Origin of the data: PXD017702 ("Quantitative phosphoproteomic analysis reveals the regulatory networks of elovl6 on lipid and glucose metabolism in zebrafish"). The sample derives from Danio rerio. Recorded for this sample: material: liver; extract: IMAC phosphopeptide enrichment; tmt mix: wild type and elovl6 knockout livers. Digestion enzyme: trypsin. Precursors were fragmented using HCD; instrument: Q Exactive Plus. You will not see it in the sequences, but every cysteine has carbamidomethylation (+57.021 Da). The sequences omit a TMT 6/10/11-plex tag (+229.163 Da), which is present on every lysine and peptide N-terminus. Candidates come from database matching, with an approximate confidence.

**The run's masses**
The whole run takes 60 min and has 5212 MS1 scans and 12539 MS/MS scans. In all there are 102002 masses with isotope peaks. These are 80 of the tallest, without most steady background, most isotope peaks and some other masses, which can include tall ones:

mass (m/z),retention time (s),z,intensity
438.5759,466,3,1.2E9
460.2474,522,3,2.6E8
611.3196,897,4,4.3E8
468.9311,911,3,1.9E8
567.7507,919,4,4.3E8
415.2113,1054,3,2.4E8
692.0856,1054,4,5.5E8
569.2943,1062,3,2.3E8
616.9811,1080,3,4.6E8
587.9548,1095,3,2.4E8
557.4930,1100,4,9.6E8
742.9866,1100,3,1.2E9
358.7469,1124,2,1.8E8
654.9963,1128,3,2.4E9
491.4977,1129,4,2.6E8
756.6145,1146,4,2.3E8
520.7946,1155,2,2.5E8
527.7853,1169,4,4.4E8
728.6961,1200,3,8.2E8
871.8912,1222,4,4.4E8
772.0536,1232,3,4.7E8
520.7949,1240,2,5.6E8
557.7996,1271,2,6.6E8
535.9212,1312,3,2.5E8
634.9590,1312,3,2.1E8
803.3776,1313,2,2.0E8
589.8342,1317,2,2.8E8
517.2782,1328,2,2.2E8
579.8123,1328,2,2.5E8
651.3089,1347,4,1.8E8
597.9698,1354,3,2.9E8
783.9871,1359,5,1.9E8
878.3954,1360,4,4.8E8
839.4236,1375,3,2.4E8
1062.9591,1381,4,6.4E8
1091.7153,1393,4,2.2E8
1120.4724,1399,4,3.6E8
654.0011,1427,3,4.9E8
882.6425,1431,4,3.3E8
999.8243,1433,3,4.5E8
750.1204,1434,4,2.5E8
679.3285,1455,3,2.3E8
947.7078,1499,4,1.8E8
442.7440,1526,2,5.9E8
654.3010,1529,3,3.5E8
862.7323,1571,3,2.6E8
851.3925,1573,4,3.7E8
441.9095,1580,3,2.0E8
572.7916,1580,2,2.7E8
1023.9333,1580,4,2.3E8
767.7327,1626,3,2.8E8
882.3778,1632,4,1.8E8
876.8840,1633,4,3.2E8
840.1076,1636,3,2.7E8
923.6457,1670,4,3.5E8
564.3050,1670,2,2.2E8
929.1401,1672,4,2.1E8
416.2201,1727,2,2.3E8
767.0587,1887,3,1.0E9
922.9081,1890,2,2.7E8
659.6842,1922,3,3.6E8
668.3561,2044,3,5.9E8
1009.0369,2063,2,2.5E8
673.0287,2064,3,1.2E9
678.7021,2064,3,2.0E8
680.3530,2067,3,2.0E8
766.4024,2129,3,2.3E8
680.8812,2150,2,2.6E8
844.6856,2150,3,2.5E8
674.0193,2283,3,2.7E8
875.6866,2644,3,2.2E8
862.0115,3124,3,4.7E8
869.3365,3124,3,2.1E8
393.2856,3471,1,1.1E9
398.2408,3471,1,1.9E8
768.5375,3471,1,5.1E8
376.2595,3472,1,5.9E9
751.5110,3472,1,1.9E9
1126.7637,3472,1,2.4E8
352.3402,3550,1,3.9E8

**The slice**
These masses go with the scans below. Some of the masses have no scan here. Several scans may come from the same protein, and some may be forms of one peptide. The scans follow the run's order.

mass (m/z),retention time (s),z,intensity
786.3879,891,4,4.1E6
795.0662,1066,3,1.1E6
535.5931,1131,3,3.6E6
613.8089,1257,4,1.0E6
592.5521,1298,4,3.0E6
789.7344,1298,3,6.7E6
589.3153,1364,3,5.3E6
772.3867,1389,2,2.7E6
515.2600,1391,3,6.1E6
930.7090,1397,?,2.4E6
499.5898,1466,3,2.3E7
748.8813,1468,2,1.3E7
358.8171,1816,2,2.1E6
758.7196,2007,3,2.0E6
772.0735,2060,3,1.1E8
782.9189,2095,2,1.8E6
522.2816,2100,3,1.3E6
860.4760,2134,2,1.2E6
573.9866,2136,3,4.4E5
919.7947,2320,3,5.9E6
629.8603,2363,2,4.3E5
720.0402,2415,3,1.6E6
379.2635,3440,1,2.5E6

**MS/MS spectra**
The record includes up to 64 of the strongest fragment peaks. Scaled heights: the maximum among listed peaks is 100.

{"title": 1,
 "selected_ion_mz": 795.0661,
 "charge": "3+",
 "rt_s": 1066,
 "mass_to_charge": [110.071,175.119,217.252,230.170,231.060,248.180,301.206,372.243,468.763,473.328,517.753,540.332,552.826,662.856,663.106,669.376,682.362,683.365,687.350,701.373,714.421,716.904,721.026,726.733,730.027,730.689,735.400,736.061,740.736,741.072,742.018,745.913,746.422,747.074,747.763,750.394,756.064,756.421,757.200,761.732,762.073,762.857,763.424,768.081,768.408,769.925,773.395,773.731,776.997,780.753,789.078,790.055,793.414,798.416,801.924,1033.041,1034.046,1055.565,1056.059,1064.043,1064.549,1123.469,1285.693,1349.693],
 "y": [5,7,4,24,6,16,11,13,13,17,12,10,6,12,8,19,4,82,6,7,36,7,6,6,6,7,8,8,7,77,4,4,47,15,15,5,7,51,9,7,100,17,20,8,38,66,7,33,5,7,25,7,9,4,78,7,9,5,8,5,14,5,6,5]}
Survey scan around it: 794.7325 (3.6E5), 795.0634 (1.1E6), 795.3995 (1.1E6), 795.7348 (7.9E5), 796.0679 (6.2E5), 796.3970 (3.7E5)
Matches:
#1 AQANS(ph)PRPVM(ox)NSSGSTPK [low]
Fragment annotation:
intact tag 230.170
b1 301.206
b7-H3PO4++ 468.763
y2 473.328
b7++ 517.753
b5-H3PO4 683.365
y13-CH4SO++ 769.925
prec-CH4SO+++ 773.731
y13-NH3++ 793.414
y13++ 801.924
y11-CH4SO 1285.693
y11 1349.693

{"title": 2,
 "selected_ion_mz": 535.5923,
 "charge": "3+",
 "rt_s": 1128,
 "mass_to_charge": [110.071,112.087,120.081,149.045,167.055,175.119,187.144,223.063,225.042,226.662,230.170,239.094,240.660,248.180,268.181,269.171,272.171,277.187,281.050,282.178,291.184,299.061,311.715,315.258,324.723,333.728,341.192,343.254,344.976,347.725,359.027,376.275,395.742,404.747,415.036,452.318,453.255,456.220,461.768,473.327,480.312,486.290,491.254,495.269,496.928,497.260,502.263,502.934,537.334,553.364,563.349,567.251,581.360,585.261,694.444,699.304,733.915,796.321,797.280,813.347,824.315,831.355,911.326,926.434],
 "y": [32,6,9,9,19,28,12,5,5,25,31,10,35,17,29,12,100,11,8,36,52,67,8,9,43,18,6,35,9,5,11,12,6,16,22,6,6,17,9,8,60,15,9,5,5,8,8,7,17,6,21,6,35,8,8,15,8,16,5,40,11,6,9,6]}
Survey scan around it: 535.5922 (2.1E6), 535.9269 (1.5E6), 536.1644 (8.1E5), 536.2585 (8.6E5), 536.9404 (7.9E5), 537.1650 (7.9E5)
Matches:
#1 LHTINNEDS(ph)PR [very high]
Fragment annotation:
imm H 110.071
imm R-NH3 112.087
y1 175.119
intact tag 230.170
b2++ 240.660
y2 272.171
b3-H2O++ 282.178
b3++ 291.184
a1 315.258
y3-H3PO4 341.192
b1 343.254
b4++ 347.725
b5-H2O++ 395.742
b5++ 404.747
a2 452.318
b6-NH3++ 453.255
y4-H3PO4 456.220
b6++ 461.768
b2 480.312
prec-H3PO4+++ 502.934
a3 553.364
b3-H2O 563.349
b3 581.360
y5-H3PO4 585.261
b4 694.444
y6-H3PO4 699.304
y6 797.280
y7-H3PO4 813.347
y7 911.326
y8-H3PO4 926.434

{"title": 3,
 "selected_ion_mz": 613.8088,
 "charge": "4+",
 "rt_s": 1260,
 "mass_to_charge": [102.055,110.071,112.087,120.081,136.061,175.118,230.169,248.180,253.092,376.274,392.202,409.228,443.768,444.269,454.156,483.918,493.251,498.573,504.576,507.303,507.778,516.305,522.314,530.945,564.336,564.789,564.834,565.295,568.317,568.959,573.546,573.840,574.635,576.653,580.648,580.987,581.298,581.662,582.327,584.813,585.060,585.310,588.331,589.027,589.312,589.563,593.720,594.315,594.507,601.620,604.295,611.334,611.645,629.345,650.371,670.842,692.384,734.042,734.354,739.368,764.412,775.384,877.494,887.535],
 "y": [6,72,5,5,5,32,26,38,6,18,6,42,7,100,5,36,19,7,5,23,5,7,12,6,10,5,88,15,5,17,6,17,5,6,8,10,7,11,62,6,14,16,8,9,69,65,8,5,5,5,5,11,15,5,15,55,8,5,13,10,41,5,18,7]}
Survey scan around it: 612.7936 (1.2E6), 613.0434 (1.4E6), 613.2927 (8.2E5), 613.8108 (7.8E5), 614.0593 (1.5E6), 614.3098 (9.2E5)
Matches:
#1 KNADPGS(ph)DDHLNQIPHR [very high]
Fragment annotation:
imm H 110.071
imm R-NH3 112.087
y1 175.118
intact tag 230.169
int(DH) 253.092
y3-NH3 392.202
y3 409.228
b4++ 444.269
int(HLNQ) 493.251
y8++ 507.778
y4 522.314
y9++ 565.295
prec-H3PO4++++ 589.312
prec-H3PO4++++ isotope 589.563
b12+++ 601.620
y5 650.371
b9-H3PO4++ 670.842
y13-H3PO4++ 734.354
b10-H3PO4++ 739.368
y6 764.412
y7 877.494
b4 887.535

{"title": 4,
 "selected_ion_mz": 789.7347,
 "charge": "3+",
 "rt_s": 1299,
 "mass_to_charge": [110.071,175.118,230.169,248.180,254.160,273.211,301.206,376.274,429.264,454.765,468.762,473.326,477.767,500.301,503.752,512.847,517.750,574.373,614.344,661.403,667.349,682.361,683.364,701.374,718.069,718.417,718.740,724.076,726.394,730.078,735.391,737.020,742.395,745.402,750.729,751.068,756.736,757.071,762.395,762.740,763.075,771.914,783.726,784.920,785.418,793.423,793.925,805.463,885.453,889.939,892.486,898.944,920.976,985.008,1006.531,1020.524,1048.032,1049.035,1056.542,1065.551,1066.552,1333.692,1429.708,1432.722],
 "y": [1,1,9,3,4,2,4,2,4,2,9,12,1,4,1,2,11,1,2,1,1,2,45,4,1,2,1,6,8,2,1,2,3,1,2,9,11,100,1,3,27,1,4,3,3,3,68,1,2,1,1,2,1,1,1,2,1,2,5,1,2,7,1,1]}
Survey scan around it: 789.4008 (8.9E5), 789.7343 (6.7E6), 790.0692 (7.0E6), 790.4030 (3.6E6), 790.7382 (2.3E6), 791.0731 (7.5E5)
Matches:
#1 AQANS(ph)PRPVMNSSGSTPK [very high]
Fragment annotation:
intact tag 230.169
int(PR) 254.160
a1 273.211
b1 301.206
y1 376.274
b2 429.264
b7-H3PO4++ 468.762
y2 473.326
b3 500.301
b7++ 517.750
y3 574.373
b4 614.344
y4 661.403
y11++ 667.349
b5-H3PO4 683.364
y12++ 745.402
prec-H3PO4+++ 757.071
prec-H2O+++ 783.726
y13-H2O++ 784.920
y13-NH3++ 785.418
y13++ 793.925
y6 805.463
y15-H3PO4++ 885.453
y7 892.486
b16-H3PO4++ 898.944
y16-H3PO4++ 920.976
y17-H3PO4++ 985.008
y8 1006.531
y11 1333.692

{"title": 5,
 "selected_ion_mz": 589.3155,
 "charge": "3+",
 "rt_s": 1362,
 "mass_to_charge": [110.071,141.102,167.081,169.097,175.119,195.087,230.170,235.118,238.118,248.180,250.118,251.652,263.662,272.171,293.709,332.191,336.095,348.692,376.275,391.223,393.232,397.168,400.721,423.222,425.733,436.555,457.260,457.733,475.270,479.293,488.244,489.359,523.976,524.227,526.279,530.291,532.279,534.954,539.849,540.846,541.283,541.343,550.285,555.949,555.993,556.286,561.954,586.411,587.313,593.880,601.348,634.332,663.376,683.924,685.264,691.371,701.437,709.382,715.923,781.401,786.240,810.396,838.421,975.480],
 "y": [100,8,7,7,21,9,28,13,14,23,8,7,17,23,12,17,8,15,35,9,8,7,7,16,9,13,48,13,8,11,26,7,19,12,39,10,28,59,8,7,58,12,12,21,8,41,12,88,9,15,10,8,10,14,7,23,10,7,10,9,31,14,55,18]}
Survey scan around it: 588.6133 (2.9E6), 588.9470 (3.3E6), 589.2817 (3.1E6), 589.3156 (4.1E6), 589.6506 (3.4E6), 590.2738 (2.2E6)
Matches: unidentified

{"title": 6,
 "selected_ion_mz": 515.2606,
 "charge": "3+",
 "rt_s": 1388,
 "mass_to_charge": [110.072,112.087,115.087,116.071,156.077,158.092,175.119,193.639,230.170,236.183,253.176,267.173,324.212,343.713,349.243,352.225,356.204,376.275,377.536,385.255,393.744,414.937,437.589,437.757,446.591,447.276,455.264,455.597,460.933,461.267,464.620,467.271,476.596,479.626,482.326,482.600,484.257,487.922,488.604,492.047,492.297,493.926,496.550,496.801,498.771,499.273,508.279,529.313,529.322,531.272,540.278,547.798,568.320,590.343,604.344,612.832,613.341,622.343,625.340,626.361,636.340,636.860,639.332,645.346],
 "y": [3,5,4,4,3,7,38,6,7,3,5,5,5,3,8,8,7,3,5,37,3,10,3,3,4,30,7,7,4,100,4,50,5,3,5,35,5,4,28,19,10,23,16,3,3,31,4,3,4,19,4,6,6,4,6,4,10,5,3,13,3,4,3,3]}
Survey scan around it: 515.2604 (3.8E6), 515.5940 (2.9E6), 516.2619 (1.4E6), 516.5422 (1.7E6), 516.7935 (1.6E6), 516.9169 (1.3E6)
Matches:
#1 FRPTM(ox)NS(ph)PLR [high]
Fragment annotation:
imm R-NH3 112.087
y1-NH3 158.092
y1 175.119
intact tag 230.170
b2++ 267.173
a1 349.243
y3 385.255
prec-H3PO4+++ 482.600
prec-CH4SO+++ 493.926
b7-H3PO4++ 531.272
y5-H3PO4 568.320
b9-H3PO4++ 636.340

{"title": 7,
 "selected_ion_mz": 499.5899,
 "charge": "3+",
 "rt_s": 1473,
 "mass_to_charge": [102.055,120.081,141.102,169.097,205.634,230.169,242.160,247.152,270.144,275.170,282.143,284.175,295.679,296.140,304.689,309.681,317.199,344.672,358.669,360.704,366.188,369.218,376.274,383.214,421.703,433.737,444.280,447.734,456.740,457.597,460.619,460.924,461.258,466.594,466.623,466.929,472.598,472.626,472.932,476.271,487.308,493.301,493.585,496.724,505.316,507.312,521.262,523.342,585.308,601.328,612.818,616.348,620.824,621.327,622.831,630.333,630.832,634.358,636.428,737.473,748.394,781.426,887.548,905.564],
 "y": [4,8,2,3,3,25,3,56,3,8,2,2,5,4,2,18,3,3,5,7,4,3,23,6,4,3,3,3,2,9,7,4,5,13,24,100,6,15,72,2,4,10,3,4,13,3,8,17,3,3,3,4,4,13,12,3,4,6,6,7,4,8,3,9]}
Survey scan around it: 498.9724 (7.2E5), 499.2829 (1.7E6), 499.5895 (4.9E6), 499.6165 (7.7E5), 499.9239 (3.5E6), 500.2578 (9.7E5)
Matches:
#1 YRS(ph)FEEK [very high]
Fragment annotation:
imm E 102.055
imm F 120.081
intact tag 230.169
b2++ 275.170
b3-H3PO4++ 309.681
b3++ 358.669
y1 376.274
b4-H3PO4++ 383.214
b5-H3PO4++ 447.734
prec-H3PO4+++ 466.929
y2-H2O 487.308
prec-H2O+++ 493.585
b5++ 496.724
y2 505.316
y3-H2O 616.348
y3 634.358
y4 781.426

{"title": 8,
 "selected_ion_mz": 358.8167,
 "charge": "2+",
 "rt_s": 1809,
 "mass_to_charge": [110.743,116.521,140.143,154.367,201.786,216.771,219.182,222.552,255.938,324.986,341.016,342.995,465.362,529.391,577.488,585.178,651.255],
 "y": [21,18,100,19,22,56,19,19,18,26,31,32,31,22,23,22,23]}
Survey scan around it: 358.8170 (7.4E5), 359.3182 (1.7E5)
Matches: no confident match

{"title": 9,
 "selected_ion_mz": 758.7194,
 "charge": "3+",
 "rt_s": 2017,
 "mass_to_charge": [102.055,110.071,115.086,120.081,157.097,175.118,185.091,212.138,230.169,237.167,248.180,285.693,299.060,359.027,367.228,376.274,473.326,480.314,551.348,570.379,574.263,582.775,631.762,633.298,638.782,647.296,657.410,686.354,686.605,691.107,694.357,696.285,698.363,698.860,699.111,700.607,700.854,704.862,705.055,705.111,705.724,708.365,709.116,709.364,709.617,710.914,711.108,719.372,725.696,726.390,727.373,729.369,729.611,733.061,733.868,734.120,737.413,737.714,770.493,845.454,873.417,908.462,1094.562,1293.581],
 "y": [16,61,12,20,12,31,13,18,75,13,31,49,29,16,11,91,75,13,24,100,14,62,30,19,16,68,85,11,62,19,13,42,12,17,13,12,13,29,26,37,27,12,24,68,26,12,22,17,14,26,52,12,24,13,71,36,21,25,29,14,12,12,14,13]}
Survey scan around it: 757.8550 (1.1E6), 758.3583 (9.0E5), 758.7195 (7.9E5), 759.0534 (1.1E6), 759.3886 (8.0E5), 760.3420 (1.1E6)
Matches:
#1 HLAGEES(ph)NDEIISPPK [very high]
Fragment annotation:
imm E 102.055
imm H 110.071
int(SP-CO) 157.097
int(SP) 185.091
intact tag 230.169
y2++ 237.167
y3++ 285.693
b1 367.228
y1 376.274
y2 473.326
b2 480.314
b3 551.348
y3 570.379
b9-H3PO4++ 582.775
b9++ 631.762
b10-H3PO4++ 647.296
y4 657.410
b10++ 696.285
b5 737.413
y5 770.493
b10-H3PO4 1293.581

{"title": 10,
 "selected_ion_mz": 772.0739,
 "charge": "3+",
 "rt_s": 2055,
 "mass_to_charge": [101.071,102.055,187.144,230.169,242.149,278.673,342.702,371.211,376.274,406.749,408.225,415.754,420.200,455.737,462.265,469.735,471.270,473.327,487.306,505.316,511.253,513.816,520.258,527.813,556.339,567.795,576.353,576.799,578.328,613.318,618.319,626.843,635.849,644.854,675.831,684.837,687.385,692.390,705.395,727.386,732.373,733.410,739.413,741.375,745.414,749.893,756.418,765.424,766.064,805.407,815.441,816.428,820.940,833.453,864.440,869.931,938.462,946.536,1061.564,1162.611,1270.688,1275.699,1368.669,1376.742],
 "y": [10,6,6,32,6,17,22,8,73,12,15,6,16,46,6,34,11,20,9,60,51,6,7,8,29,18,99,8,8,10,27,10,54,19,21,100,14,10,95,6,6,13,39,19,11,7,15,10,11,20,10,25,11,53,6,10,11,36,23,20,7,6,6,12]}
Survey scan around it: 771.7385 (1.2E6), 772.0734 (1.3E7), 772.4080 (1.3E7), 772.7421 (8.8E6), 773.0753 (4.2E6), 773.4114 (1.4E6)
Matches:
#1 RS(ph)TQGVTLTDLQEAEK [low]
#2 RST(ph)QGVTLTDLQEAEK [low]
Fragment annotation (best match):
imm Q 101.071
imm E 102.055
intact tag 230.169
int(LQ) 242.149
b3-H3PO4++ 278.673
b4-H3PO4++ 342.702
b5-H3PO4++ 371.211
y1 376.274
y5-H2O++ 408.225
b5++ 420.200
b6++ 469.735
b7-H3PO4++ 471.270
y2-H2O 487.306
y2 505.316
b7-H2O++ 511.253
b7++ 520.258
b8-H3PO4++ 527.813
b3-H3PO4 556.339
b8-H2O++ 567.795
y3 576.353
b8++ 576.799
b9-H2O++ 618.319
b10-H3PO4++ 635.849
b10-H2O++ 675.831
b10++ 684.837
y4-H2O 687.385
b11-H3PO4++ 692.390
y4 705.395
b11-H2O++ 732.373
prec-H3PO4+++ 739.413
b11++ 741.375
b12-H3PO4++ 756.418
prec-H2O+++ 766.064
b12++ 805.407
y5-H2O 815.441
y5-NH3 816.428
b13-H3PO4++ 820.940
y5 833.453
b13++ 869.931
b6 938.462
y6 946.536
y7 1061.564
y8 1162.611
b10-H3PO4 1270.688
y9 1275.699
b10 1368.669
y10 1376.742

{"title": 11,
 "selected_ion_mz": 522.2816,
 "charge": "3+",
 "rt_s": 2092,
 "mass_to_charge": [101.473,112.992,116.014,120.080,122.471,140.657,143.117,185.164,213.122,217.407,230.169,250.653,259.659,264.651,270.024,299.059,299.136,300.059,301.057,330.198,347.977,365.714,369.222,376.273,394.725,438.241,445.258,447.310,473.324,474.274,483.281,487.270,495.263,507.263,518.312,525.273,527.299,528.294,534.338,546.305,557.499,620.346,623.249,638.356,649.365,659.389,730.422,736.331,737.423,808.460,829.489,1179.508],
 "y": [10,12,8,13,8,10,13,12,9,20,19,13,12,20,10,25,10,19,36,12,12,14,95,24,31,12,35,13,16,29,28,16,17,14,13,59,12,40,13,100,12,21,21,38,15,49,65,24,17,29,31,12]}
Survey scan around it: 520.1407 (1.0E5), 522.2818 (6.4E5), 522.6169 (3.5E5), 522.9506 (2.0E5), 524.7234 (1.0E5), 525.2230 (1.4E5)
Matches:
#1 SQTIAVLSS(ph)PPR [high]
Fragment annotation:
intact tag 230.169
y3 369.222
y4-H3PO4 438.241
b2 445.258
a3 518.312
y5-H3PO4 525.273
b3-H2O 528.294
b3 546.305
y5 623.249
y6-H3PO4 638.356
b4 659.389
b5 730.422
y6 736.331
y7-H3PO4 737.423
y8-H3PO4 808.460
b6 829.489

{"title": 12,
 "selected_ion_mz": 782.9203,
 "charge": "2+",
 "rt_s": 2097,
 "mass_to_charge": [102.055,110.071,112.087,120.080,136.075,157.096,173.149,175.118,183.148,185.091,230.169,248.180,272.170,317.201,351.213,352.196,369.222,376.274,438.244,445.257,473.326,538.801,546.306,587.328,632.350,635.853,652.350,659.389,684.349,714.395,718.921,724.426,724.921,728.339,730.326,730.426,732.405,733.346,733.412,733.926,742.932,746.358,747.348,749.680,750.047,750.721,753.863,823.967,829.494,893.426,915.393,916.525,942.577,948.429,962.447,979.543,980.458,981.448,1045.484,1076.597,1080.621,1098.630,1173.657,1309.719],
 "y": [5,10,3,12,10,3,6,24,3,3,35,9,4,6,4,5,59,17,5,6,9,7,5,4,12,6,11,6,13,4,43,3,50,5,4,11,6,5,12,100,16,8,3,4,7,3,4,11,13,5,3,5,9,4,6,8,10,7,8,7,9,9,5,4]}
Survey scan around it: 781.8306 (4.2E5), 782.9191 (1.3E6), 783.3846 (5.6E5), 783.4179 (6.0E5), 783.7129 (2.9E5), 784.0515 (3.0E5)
The same neutral mass as scan 11, in a different charge state and at about the same time. Shared peaks include scan 11's b2, b3, b4, b5, b6 and y3.
Matches:
#1 SQTIAVLSS(ph)PPR [very high]
Fragment annotation:
imm R-NH3 112.087
y1 175.118
intact tag 230.169
y2 272.170
b1 317.201
y3-H2O 351.213
y3-NH3 352.196
y3 369.222
y4-H3PO4 438.244
b2 445.257
b3 546.306
b4 659.389
b5 730.426
prec-H3PO4++ 733.926
b6 829.494
b7 942.577
b9-H3PO4 1098.630

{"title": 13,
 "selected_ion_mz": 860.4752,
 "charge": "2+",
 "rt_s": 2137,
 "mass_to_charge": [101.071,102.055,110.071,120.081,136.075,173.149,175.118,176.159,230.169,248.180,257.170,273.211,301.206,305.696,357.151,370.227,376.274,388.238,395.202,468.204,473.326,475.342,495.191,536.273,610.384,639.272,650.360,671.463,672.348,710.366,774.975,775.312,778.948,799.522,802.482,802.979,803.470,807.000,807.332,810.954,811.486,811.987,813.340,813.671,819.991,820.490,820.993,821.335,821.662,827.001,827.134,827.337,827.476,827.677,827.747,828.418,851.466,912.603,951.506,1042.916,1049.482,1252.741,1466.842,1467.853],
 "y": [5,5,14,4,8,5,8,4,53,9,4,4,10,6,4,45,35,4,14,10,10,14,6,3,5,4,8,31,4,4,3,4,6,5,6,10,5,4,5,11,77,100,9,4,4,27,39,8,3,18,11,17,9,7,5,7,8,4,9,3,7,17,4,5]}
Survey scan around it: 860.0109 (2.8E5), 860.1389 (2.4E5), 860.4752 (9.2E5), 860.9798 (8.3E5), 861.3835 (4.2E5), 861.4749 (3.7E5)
Matches:
#1 AS(ph)PNELQPVVK [very high]
Fragment annotation:
imm Q 101.071
imm E 102.055
intact tag 230.169
a1 273.211
b1 301.206
b2-H3PO4 370.227
y1 376.274
b2 468.204
y2 475.342
y4 671.463
y10++ 710.366
y5 799.522
prec-H3PO4++ 811.486
prec-H3PO4++ isotope 811.987
prec-H2O++ 851.466
y6 912.603
b7-H3PO4 951.506
b7 1049.482
y9 1252.741

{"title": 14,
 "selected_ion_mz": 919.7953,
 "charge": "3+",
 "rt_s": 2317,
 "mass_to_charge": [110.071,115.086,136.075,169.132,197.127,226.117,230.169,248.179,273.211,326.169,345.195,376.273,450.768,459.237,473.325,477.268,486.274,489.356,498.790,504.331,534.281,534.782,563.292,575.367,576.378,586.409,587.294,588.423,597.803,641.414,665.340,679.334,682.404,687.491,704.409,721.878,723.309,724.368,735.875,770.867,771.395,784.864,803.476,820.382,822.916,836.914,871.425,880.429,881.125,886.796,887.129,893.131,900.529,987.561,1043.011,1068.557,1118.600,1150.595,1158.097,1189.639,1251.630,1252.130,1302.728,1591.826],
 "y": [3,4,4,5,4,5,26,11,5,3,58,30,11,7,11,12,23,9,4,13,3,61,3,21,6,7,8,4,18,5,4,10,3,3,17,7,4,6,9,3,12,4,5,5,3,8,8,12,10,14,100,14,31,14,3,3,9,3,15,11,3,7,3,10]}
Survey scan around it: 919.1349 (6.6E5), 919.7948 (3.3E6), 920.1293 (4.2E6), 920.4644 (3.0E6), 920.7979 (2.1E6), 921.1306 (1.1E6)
Matches: none found

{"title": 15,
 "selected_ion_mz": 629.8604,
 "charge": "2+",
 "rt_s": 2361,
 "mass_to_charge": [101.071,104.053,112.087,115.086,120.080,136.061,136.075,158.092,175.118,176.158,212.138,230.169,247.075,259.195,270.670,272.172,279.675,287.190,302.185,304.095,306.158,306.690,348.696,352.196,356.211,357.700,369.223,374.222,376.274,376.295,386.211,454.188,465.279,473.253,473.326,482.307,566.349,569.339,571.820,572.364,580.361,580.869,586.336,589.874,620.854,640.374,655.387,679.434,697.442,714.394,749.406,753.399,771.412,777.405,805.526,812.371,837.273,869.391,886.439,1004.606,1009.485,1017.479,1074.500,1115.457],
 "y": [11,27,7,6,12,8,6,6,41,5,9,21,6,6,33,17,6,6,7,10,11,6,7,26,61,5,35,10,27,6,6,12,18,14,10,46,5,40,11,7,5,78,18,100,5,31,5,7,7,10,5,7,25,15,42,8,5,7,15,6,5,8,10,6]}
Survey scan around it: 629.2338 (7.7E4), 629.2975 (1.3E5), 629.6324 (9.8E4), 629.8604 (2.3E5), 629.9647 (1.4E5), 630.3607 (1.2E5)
Matches:
#1 GS(ph)PIIPPLR [moderate]
Fragment annotation:
imm R-NH3 112.087
y1-NH3 158.092
y1 175.118
intact tag 230.169
a1 259.195
b1 287.190
b2-H3PO4 356.211
b2 454.188
y4-NH3 465.279
y4 482.307
b4-H3PO4 566.349
prec-H3PO4++ 580.869
prec-H2O++ 620.854
b5-H3PO4 679.434
b5 777.405
y7 805.526

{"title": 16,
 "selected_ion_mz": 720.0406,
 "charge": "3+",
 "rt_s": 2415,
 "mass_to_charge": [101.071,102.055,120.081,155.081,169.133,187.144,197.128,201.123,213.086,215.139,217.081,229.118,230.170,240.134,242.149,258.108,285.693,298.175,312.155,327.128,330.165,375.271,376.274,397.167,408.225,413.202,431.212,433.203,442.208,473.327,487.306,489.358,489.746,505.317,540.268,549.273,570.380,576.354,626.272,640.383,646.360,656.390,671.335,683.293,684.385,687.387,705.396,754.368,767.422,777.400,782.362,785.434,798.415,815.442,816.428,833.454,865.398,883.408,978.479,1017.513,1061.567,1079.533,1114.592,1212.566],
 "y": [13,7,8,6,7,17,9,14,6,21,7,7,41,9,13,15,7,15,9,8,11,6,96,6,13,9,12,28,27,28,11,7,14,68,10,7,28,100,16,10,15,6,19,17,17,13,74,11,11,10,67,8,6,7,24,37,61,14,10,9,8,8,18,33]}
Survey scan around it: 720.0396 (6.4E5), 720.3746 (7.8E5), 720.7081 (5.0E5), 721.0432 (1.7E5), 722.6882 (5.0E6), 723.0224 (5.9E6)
Matches:
#1 S(ph)TQGVTLTDLQEAEK [high]
#2 ST(ph)QGVTLTDLQEAEK [very low]
Fragment annotation (best match):
imm Q 101.071
imm E 102.055
int(TL-CO) 187.144
int(TL-H2O) 197.128
int(VT) 201.123
int(TL) 215.139
int(TD) 217.081
int(DL) 229.118
intact tag 230.170
int(LQ) 242.149
int(QE) 258.108
int(LTD-H2O) 312.155
int(LTD) 330.165
y1 376.274
b1 397.167
y5-H2O++ 408.225
int(TLTD) 431.212
y2-H2O 487.306
y2 505.317
y3 576.354
b3 626.272
b4 683.293
b5-H3PO4 684.385
y4-H2O 687.387
y4 705.396
a5 754.368
b5 782.362
b6-H3PO4 785.434
y5-H2O 815.442
y5-NH3 816.428
y5 833.454
b6-H2O 865.398
b6 883.408
b7-H2O 978.479
y7 1061.567
b8-H2O 1079.533
b9-H3PO4 1114.592
b9 1212.566

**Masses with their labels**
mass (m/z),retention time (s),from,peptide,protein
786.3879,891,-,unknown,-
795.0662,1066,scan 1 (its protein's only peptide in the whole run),AQANS(ph)PRPVM(ox)NSSGSTPK (uncertain),"jmjd1cb, if the peptide is right (rests on one peptide)"
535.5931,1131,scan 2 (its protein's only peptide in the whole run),LHTINNEDS(ph)PR,si:dkey-14d8.1 (rests on one peptide)
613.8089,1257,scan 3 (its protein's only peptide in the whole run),KNADPGS(ph)DDHLNQIPHR,ccdc137 (rests on one peptide)
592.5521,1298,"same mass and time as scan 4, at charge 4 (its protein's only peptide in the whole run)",AQANS(ph)PRPVMNSSGSTPK,jmjd1cb (rests on one peptide)
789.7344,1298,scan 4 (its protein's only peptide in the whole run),AQANS(ph)PRPVMNSSGSTPK,jmjd1cb (rests on one peptide)
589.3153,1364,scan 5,unknown,-
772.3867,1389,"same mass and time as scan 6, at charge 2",FRPTM(ox)NS(ph)PLR,znf148
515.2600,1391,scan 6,FRPTM(ox)NS(ph)PLR,znf148
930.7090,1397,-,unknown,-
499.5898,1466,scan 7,YRS(ph)FEEK,ppp1r12a
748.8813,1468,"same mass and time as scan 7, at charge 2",YRS(ph)FEEK,ppp1r12a
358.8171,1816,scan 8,unknown,-
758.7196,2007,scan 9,HLAGEES(ph)NDEIISPPK,znf148
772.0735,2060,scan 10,RS(ph)TQGVTLTDLQEAEK (site uncertain),ppp1r12a
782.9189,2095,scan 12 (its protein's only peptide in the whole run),SQTIAVLSS(ph)PPR,znf704 (rests on one peptide)
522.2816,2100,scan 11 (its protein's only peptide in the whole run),SQTIAVLSS(ph)PPR,znf704 (rests on one peptide)
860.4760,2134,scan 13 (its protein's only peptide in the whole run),AS(ph)PNELQPVVK,eif2b4 (rests on one peptide)
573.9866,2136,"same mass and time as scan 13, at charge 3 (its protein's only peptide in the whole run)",AS(ph)PNELQPVVK,eif2b4 (rests on one peptide)
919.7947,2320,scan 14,unknown,-
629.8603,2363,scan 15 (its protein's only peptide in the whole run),GS(ph)PIIPPLR (uncertain),"n4bp1, if the peptide is right (rests on one peptide)"
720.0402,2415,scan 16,S(ph)TQGVTLTDLQEAEK (site uncertain),ppp1r12a
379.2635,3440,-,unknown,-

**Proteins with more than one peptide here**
- Scans 6 and 9: 2 peptides of Zinc finger protein 148 (znf148, A0MS83). These scans cover residues 395-410 and 677-686 of its 808 residues.
- Scans 7, 10 and 16: 3 peptides of Protein phosphatase 1 regulatory subunit 12A (ppp1r12a, Q6DRG7). These scans cover residues 723-738 and 781-787 of its 1049 residues.